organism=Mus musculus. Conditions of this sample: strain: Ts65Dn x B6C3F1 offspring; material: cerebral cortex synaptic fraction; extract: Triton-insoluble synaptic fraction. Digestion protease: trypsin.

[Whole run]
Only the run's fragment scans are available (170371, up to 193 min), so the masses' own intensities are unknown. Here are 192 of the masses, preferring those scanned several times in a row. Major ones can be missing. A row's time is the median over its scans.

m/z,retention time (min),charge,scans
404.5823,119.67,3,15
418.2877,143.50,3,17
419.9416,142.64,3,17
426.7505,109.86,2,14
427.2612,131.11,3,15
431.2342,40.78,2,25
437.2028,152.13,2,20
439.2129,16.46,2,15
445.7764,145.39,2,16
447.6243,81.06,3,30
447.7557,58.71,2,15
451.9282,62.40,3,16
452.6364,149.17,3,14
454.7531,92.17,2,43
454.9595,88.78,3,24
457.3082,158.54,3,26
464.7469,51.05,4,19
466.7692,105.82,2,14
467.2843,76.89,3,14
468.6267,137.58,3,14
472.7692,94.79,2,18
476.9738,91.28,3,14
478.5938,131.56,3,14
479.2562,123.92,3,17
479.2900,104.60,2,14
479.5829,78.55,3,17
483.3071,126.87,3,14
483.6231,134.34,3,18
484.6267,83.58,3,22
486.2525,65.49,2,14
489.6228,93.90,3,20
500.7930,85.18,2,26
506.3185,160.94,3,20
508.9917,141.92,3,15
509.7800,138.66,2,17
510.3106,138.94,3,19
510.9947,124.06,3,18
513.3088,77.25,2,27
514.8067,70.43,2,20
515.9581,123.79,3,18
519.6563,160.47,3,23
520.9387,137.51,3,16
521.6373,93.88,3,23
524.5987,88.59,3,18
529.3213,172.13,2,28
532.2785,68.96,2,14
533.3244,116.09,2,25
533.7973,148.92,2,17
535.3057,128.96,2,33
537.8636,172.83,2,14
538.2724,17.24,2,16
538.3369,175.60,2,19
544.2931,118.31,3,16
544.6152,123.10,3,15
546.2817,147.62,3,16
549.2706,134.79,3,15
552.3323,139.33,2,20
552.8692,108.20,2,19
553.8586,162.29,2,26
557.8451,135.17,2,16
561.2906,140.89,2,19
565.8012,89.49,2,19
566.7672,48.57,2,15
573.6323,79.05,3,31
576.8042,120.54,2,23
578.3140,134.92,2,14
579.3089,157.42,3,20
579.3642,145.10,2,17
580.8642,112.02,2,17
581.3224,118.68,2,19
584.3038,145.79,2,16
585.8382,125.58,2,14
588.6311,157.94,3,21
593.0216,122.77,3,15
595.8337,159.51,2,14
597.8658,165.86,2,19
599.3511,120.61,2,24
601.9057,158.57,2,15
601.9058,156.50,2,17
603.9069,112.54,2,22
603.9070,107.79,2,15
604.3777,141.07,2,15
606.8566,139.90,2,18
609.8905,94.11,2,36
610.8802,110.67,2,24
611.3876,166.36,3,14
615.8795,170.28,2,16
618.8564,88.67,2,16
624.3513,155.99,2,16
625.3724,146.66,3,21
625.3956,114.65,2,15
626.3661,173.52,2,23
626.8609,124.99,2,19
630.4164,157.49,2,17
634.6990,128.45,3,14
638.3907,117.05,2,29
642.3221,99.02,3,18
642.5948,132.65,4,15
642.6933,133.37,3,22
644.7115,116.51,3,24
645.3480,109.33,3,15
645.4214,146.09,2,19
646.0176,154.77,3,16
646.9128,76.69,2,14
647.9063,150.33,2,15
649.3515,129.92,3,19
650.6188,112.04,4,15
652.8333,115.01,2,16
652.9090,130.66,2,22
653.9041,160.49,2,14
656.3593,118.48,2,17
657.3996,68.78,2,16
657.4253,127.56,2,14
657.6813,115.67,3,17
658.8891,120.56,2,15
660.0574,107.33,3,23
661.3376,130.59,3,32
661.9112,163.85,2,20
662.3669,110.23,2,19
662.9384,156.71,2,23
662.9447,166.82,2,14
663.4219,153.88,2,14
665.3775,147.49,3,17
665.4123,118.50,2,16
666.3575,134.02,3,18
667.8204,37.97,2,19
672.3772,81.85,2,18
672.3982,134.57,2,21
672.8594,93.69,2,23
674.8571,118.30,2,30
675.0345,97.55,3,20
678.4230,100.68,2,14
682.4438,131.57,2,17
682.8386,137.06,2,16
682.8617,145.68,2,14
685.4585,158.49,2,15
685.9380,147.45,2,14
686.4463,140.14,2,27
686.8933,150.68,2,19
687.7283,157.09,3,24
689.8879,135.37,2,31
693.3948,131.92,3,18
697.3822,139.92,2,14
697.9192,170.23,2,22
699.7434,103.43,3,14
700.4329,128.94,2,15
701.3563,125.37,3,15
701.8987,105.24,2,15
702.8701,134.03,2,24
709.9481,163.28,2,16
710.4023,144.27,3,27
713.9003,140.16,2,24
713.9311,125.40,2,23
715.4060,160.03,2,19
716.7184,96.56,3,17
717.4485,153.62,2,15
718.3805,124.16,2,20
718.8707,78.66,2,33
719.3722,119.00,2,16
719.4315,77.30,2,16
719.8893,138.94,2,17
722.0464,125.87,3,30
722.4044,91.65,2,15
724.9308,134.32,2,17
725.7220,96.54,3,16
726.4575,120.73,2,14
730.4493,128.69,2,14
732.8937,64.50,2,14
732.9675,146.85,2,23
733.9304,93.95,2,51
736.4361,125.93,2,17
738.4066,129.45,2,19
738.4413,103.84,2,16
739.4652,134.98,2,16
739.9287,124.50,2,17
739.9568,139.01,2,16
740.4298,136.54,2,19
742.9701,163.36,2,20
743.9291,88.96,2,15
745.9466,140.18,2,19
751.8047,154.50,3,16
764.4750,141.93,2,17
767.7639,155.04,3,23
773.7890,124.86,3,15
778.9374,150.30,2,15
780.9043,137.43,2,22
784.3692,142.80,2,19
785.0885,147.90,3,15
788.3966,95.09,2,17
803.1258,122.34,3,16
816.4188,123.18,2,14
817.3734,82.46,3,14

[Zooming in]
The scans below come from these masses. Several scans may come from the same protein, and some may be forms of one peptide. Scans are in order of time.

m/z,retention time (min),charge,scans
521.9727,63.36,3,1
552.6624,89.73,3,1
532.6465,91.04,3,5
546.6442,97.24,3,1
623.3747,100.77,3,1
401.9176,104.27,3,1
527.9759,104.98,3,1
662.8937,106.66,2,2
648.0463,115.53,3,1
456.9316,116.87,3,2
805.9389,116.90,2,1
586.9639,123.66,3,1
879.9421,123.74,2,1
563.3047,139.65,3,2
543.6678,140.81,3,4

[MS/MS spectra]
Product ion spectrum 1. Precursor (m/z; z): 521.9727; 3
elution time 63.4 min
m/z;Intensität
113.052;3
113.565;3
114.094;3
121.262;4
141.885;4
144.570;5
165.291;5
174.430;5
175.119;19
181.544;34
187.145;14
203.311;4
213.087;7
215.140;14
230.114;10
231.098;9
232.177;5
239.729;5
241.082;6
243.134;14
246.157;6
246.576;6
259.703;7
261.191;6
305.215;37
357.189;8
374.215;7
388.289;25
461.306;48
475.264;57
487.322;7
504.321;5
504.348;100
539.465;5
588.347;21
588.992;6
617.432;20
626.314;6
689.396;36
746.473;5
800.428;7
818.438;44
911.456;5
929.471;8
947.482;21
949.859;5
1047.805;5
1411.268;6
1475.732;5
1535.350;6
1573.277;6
Peptide matches:
#1 AK[TMTpro]LEETITQAR (confidence 99%)
Source protein: Voltage-dependent calcium channel subunit alpha-2/delta-1 (Cacna2d1, O08532)
Annotation: 175.119 [y1+], 187.145 [TI-CO internal], 213.087 [ET-H2O internal], 215.140 [TI internal], 230.114 [TQ internal], 231.098 [ET internal], 243.134 [LE internal], 246.157 [y2+], 305.215 [cleaved tag], 357.189 [y3-NH3+], 374.215 [y3+], 475.264 [y4+], 487.322 [b2-NH3+], 504.348 [b2+], 588.347 [y5+], 617.432 [b3+], 689.396 [y6+], 746.473 [b4+], 800.428 [y7-H2O+], 818.438 [y7+], 929.471 [y8-H2O+], 947.482 [y8+]

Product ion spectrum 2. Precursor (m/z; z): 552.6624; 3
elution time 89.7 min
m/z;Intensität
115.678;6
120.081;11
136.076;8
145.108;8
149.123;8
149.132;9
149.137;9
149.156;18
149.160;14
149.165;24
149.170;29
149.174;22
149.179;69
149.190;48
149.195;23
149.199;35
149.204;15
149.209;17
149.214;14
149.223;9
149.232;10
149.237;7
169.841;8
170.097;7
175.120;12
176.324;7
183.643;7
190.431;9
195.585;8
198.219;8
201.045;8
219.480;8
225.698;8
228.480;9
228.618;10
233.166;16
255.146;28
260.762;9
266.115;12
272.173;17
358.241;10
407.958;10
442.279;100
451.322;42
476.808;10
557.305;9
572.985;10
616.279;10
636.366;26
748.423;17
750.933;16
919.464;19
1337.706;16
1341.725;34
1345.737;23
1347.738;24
Peptide matches:
#1 [TMTpro]-K[TMTpro]TNFDGLPR (confidence 99%)
Source protein: FSD1-like protein (Fsd1l, Q8BYN5)
Annotation: 120.081 [F immonium], 175.120 [y1+], 255.146 [y2-NH3+], 272.173 [y2+], 442.279 [y4+], 476.808 [b3++], 557.305 [y5+], 636.366 [b6++], 919.464 [y8+]

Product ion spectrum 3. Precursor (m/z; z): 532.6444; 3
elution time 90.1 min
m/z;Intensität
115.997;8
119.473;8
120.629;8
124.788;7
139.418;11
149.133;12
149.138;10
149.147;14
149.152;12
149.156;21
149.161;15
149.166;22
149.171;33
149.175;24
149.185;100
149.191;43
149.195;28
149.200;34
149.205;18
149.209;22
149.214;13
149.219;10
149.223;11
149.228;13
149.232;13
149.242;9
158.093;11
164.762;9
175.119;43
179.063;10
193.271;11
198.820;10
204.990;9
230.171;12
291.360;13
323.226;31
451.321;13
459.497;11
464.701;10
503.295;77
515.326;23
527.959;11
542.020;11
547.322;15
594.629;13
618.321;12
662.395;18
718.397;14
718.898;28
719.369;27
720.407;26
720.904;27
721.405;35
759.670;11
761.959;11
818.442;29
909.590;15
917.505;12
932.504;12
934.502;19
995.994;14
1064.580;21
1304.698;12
Peptide matches:
#1 [TMTpro]-ARFVVTDGGITR (confidence 99%)
Source protein: Voltage-dependent calcium channel subunit alpha-2/delta-1 (Cacna2d1, O08532)
Annotation: 158.093 [y1-NH3+], 175.119 [y1+], 503.295 [y5+], 515.326 [b2-NH3+], 547.322 [b7++], 618.321 [y6+], 662.395 [b3-NH3+], 719.369 [y7+], 818.442 [y8+], 917.505 [y9+], 1064.580 [y10+]

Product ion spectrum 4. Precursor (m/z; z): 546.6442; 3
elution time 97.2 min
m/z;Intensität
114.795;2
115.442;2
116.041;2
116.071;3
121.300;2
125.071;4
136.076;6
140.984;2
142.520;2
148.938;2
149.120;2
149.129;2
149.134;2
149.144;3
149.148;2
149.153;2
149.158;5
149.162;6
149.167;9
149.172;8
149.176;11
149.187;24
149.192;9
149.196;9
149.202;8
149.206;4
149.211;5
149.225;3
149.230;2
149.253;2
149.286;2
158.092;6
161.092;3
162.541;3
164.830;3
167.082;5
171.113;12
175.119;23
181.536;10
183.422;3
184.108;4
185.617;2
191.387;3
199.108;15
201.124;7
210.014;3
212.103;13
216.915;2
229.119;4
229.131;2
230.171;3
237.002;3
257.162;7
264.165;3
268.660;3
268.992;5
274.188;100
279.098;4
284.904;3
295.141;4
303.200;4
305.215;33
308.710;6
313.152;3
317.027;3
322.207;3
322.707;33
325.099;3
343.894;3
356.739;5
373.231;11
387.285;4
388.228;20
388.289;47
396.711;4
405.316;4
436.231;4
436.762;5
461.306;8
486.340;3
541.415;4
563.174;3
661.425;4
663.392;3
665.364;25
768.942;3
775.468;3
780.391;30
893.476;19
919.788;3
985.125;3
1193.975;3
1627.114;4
Peptide matches:
#1 TPNK[TMTpro]IDLYDVR (confidence 99%)
Source protein: Voltage-dependent calcium channel subunit alpha-2/delta-1 (Cacna2d1, O08532)
Annotation: 136.076 [Y immonium], 158.092 [y1-NH3+], 171.113 [a2+], 175.119 [y1+], 199.108 [b2+], 257.162 [y2-NH3+], 274.188 [y2+], 295.141 [b3-H2O+], 305.215 [cleaved tag], 313.152 [b3+], 373.231 [b4++], 661.425 [K[TMTpro]ID internal], 663.392 [y8++], 665.364 [y5+], 768.942 [y10++], 775.468 [NK[TMTpro]ID internal], 780.391 [y6+], 893.476 [y7+]

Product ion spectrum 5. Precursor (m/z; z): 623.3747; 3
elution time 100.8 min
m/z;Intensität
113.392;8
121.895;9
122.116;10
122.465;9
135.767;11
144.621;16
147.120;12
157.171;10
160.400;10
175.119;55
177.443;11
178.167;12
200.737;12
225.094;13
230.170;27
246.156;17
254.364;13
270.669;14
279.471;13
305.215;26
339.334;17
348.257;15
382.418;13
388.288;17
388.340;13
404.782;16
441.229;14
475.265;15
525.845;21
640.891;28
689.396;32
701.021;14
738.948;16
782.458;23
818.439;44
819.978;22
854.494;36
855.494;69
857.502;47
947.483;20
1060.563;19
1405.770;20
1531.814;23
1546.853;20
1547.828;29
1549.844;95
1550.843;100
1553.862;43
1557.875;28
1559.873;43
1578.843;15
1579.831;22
Relative to scan 1, the neutral mass is about 304.21 Da heavier. The peaks in common include scan 1's y1+, y2+, y4+, y6+, y7+ and y8+.
Peptide matches:
#1 [TMTpro]-AK[TMTpro]LEETITQAR (confidence 99%)
Source protein: Voltage-dependent calcium channel subunit alpha-2/delta-1 (Cacna2d1, O08532)
Annotation: 175.119 [y1+], 246.156 [y2+], 305.215 [cleaved tag], 348.257 [a1+], 404.782 [b2++], 475.265 [y4+], 525.845 [b4++], 640.891 [b6++], 689.396 [y6+], 738.948 [b8-H2O++], 818.439 [y7+], 947.483 [y8+], 1060.563 [y9+]

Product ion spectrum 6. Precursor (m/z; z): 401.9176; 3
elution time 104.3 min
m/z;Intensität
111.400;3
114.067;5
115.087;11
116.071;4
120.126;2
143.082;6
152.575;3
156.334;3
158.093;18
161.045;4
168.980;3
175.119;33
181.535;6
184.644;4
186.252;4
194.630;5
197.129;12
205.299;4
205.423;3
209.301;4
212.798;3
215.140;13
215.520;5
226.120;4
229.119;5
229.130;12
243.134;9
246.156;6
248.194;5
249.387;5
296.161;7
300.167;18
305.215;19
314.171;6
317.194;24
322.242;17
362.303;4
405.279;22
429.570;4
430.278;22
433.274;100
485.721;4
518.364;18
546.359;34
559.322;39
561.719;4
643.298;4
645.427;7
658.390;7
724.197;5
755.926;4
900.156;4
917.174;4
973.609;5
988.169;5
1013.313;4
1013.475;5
Peptide matches:
#1 [TMTpro]-QLVEIAAR (confidence 99%)
Source protein: Voltage-dependent calcium channel subunit alpha-2/delta-1 (Cacna2d1, O08532)
Annotation: 115.087 [AA-CO internal], 143.082 [AA internal], 158.093 [y1-NH3+], 175.119 [y1+], 215.140 [EI-CO internal], 229.119 [VE internal], 229.130 [y2-NH3+], 243.134 [EI internal], 246.156 [y2+], 296.161 [EIA-H2O internal], 300.167 [y3-NH3+], 305.215 [cleaved tag], 314.171 [EIA internal], 317.194 [y3+], 405.279 [a1+], 430.278 [y4+], 433.274 [b1+], 518.364 [a2+], 546.359 [b2+], 559.322 [y5+], 645.427 [b3+], 658.390 [y6+]

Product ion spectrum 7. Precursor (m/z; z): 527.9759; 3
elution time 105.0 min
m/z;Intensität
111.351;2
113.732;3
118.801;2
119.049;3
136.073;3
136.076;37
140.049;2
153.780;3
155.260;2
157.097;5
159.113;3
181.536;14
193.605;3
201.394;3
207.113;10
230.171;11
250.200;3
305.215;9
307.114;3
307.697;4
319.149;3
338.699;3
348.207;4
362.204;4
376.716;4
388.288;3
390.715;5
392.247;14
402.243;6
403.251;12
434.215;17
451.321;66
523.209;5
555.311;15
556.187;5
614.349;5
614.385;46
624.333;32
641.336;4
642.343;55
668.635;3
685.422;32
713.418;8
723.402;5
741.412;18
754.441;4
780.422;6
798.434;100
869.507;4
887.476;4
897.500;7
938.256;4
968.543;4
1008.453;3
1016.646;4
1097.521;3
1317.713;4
Peptide matches:
#1 [TMTpro]-SYSVGVAYK[TMTpro] (confidence 99%)
Source protein: FSD1-like protein (Fsd1l, Q8BYN5)
Annotation: 136.076 [Y immonium], 157.097 [VG internal], 305.215 [cleaved tag], 307.697 [y2++], 392.247 [b1+], 451.321 [y1+], 555.311 [b2+], 614.349 [a3+], 614.385 [y2+], 624.333 [b3-H2O+], 642.343 [b3+], 685.422 [y3+], 713.418 [a4+], 723.402 [b4-H2O+], 741.412 [b4+], 780.422 [b5-H2O+], 798.434 [b5+], 869.507 [a6+], 897.500 [b6+], 968.543 [b7+]

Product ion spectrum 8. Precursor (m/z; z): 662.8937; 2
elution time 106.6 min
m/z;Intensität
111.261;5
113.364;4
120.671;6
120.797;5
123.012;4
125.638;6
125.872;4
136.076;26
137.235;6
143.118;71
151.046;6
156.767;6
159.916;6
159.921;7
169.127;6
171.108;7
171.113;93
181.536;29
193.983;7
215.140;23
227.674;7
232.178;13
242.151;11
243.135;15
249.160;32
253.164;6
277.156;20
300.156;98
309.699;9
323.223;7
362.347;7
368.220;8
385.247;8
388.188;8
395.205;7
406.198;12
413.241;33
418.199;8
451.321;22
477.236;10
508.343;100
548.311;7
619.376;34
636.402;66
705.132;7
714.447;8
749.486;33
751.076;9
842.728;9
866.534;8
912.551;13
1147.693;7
Peptide matches:
#1 AVELYIQGK[TMTpro] (confidence 99%)
Source protein: Voltage-dependent calcium channel subunit alpha-2/delta-1 (Cacna2d1, O08532)
Annotation: 136.076 [Y immonium], 143.118 [a2+], 171.113 [b2+], 215.140 [EL-CO internal], 242.151 [IQ internal], 243.135 [EL internal], 249.160 [LY-CO internal], 277.156 [LY internal], 300.156 [b3+], 385.247 [a4+], 388.188 [ELY-H2O internal], 406.198 [ELY internal], 413.241 [b4+], 451.321 [y1+], 508.343 [y2+], 619.376 [y3-NH3+], 636.402 [y3+], 749.486 [y4+], 912.551 [y5+]

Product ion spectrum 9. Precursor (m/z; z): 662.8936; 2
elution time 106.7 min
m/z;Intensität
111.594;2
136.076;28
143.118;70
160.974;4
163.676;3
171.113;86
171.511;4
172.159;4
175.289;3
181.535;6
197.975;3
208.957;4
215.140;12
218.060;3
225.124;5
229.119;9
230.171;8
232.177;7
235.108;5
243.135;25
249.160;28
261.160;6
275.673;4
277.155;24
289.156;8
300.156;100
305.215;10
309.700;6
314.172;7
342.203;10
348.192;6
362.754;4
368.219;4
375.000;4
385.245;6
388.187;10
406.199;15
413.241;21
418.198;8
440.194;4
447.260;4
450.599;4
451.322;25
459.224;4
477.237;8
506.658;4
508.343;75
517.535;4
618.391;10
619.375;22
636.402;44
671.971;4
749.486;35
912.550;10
Same precursor as scan 8 and at about the same time. Recurring here: that scan's b2+, b3+, b4+, y1+, y2+, y3+, y4+ and y5+.
Peptide matches:
#1 AVELYIQGK[TMTpro] (confidence 99%)
Source protein: Voltage-dependent calcium channel subunit alpha-2/delta-1 (Cacna2d1, O08532)
Annotation: 136.076 [Y immonium], 143.118 [a2+], 171.113 [b2+], 215.140 [EL-CO internal], 225.124 [EL-H2O internal], 229.119 [VE internal], 243.135 [EL internal], 249.160 [LY-CO internal], 277.155 [LY internal], 300.156 [b3+], 305.215 [cleaved tag], 342.203 [VEL internal], 385.245 [a4+], 388.187 [ELY-H2O internal], 406.199 [ELY internal], 413.241 [b4+], 451.322 [y1+], 508.343 [y2+], 618.391 [y3-H2O+], 619.375 [y3-NH3+], 636.402 [y3+], 749.486 [y4+], 912.550 [y5+]

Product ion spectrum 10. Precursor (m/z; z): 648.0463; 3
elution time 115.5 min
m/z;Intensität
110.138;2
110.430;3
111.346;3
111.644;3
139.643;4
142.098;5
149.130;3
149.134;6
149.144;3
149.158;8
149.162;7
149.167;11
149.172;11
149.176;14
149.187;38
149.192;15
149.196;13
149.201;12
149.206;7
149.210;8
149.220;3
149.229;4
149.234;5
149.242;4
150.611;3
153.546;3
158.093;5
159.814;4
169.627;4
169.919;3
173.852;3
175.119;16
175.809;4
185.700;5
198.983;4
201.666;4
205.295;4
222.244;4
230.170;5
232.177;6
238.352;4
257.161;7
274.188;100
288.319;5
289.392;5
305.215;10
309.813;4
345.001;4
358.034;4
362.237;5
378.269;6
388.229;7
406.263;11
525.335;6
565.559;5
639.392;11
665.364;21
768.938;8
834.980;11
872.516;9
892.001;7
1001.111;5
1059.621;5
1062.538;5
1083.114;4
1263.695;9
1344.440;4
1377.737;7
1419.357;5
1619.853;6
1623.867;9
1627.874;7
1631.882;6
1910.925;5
Compared with scan 4, the neutral mass is about 304.21 Da heavier. Recurring here: scan 4's y1+, y2+, y5+ and y10++. Moved by the same mass, divided by the ion's charge: scan 4's b4++ to 525.335.
Peptide matches:
#1 [TMTpro]-TPNK[TMTpro]IDLYDVR (confidence 98%)
Source protein: Voltage-dependent calcium channel subunit alpha-2/delta-1 (Cacna2d1, O08532)
Annotation: 158.093 [y1-NH3+], 175.119 [y1+], 257.161 [y2-NH3+], 274.188 [y2+], 305.215 [cleaved tag], 378.269 [a1+], 406.263 [b1+], 525.335 [b4++], 639.392 [b6++], 665.364 [y5+], 768.938 [y10++], 834.980 [b9++], 872.516 [PNK[TMTpro]ID internal]

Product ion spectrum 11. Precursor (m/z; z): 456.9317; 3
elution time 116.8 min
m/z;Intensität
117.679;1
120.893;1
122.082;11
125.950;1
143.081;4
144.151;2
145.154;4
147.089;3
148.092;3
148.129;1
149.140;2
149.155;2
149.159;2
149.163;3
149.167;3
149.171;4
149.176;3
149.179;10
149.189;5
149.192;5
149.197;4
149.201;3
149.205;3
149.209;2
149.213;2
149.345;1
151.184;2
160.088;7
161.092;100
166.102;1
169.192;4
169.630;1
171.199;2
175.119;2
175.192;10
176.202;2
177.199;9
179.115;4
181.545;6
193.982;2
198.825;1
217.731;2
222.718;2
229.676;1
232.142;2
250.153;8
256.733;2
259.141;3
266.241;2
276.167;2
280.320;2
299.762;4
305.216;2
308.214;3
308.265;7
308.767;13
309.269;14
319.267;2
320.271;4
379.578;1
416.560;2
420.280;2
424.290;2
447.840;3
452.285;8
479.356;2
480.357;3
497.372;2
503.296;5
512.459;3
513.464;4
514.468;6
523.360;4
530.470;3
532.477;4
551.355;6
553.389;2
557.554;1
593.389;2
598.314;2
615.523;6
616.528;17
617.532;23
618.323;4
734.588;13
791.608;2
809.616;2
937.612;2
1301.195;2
Relative to scan 3, the neutral mass is about 227.14 Da lighter. The peaks in common include that scan's y1+, y5+ and y6+.
Peptide matches:
#1 [TMTpro]-FVVTDGGITR (confidence 90%)
Source protein: Voltage-dependent calcium channel subunit alpha-2/delta-1 (Cacna2d1, O08532)
Annotation: 175.119 [y1+], 259.141 [y2-NH3+], 276.167 [y2+], 305.216 [cleaved tag], 424.290 [a1+], 452.285 [b1+], 503.296 [y5+], 523.360 [a2+], 551.355 [b2+], 618.323 [y6+]

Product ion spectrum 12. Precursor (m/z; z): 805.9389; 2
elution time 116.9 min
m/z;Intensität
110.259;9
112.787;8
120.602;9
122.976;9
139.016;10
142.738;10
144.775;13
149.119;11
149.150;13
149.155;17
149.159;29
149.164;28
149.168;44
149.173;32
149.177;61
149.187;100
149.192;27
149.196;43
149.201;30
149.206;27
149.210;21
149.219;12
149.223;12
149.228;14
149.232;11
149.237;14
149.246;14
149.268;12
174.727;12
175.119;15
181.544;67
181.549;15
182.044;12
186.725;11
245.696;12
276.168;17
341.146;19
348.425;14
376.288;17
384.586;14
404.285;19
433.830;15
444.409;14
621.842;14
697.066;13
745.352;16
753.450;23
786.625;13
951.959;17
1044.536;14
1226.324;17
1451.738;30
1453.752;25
Peptide matches:
#1 [TMTpro]-VYVSLPNEETR (confidence 90%)
Source protein: Spastin (Spast, Q9QYY8)
Annotation: 175.119 [y1+], 276.168 [y2+], 376.288 [a1+], 404.285 [b1+], 745.352 [y6+], 753.450 [b4+], 1044.536 [y9+]

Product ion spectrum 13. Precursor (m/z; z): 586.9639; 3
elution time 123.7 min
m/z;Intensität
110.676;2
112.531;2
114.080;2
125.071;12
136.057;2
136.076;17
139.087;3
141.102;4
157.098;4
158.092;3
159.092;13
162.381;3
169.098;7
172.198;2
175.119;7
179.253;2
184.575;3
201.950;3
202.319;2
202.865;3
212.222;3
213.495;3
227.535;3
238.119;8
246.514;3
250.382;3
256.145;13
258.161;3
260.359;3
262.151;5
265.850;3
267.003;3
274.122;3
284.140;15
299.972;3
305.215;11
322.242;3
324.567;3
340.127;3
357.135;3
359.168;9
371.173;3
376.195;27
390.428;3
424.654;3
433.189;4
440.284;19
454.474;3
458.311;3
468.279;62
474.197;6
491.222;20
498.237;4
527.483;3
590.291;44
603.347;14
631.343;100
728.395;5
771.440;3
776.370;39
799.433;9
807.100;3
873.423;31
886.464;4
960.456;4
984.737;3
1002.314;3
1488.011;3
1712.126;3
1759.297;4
Peptide matches:
#1 [TMTpro]-YYPASPWVDNSR (confidence 99%)
Source protein: Voltage-dependent calcium channel subunit alpha-2/delta-1 (Cacna2d1, O08532)
Annotation: 136.076 [Y immonium], 141.102 [PA-CO internal], 158.092 [y1-NH3+], 159.092 [W immonium], 169.098 [PA internal], 175.119 [y1+], 256.145 [PW-CO internal], 262.151 [y2+], 284.140 [PW internal], 305.215 [cleaved tag], 359.168 [y3-NH3+], 371.173 [SPW internal], 376.195 [y3+], 440.284 [a1+], 468.279 [b1+], 474.197 [y4-NH3+], 491.222 [y4+], 498.237 [PWVD internal], 590.291 [y5+], 603.347 [a2+], 631.343 [b2+], 728.395 [b3+], 771.440 [a4+], 776.370 [y6+], 799.433 [b4+], 873.423 [y7+], 886.464 [b5+], 960.456 [y8+]

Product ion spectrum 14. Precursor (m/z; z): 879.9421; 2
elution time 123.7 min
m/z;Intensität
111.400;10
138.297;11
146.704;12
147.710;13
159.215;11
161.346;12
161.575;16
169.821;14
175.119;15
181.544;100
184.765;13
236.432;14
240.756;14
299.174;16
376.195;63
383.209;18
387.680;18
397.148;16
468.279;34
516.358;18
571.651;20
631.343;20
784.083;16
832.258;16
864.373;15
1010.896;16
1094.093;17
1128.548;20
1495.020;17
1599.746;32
The same neutral mass as scan 13, in a different charge state and at about the same time. The peaks in common include that scan's b1+, b2+, y1+ and y3+.
Peptide matches:
#1 [TMTpro]-YYPASPWVDNSR (confidence 90%)
Source protein: Voltage-dependent calcium channel subunit alpha-2/delta-1 (Cacna2d1, O08532)
Annotation: 175.119 [y1+], 376.195 [y3+], 383.209 [PWV internal], 468.279 [b1+], 631.343 [b2+], 1128.548 [y10+]

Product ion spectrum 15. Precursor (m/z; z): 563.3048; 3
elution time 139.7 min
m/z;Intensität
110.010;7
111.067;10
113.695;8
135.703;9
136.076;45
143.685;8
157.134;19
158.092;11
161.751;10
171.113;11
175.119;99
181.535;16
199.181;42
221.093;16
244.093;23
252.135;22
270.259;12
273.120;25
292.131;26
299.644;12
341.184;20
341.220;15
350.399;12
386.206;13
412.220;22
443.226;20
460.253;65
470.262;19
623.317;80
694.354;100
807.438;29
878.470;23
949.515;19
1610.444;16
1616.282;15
Peptide matches: no reliable match

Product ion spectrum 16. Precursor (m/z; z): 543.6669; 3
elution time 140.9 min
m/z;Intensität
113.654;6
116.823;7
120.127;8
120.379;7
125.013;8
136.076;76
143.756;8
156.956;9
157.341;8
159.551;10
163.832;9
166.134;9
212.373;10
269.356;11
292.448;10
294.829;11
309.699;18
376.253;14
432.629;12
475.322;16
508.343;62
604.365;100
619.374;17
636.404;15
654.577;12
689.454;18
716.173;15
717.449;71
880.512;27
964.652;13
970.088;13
Against scan 8, the neutral mass is about 304.21 Da heavier. Shared peaks include scan 8's y2+ and y3+. Moved by the same mass: that scan's b2+ to 475.322, b3+ to 604.365, b4+ to 717.449.
Peptide matches:
#1 [TMTpro]-AVELYIQGK[TMTpro] (confidence 99%)
Source protein: Voltage-dependent calcium channel subunit alpha-2/delta-1 (Cacna2d1, O08532)
Annotation: 136.076 [Y immonium], 376.253 [b1+], 475.322 [b2+], 508.343 [y2+], 604.365 [b3+], 619.374 [y3-NH3+], 636.404 [y3+], 689.454 [a4+], 717.449 [b4+], 880.512 [b5+]

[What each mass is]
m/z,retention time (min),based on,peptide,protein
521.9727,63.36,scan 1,AK[TMTpro]LEETITQAR,Cacna2d1
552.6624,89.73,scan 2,[TMTpro]-K[TMTpro]TNFDGLPR,Fsd1l
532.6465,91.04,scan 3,[TMTpro]-ARFVVTDGGITR,Cacna2d1
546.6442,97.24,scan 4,TPNK[TMTpro]IDLYDVR,Cacna2d1
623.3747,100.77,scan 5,[TMTpro]-AK[TMTpro]LEETITQAR,Cacna2d1
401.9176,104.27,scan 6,[TMTpro]-QLVEIAAR,Cacna2d1
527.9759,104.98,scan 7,[TMTpro]-SYSVGVAYK[TMTpro],Fsd1l
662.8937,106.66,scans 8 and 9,AVELYIQGK[TMTpro],Cacna2d1
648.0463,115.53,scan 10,[TMTpro]-TPNK[TMTpro]IDLYDVR,Cacna2d1
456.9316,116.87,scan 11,[TMTpro]-FVVTDGGITR,Cacna2d1
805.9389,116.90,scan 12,[TMTpro]-VYVSLPNEETR,Spast
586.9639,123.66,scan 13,[TMTpro]-YYPASPWVDNSR,Cacna2d1
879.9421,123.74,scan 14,[TMTpro]-YYPASPWVDNSR,Cacna2d1
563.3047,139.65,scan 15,unlabelled,-
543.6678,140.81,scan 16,[TMTpro]-AVELYIQGK[TMTpro],Cacna2d1

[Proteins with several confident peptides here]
- Scans 1, 3, 4, 5, 6, 8, 9, 10, 11, 13, 14 and 16: 7 peptides of Voltage-dependent calcium channel subunit alpha-2/delta-1 (Cacna2d1, O08532). These scans cover residues 77-84, 217-239, 633-643, 731-742 and 797-805 of its 1103 residues.
- Scans 2 and 7: 2 peptides of FSD1-like protein (Fsd1l, Q8BYN5). These scans cover residues 204-212 and 375-383 of its 507 residues.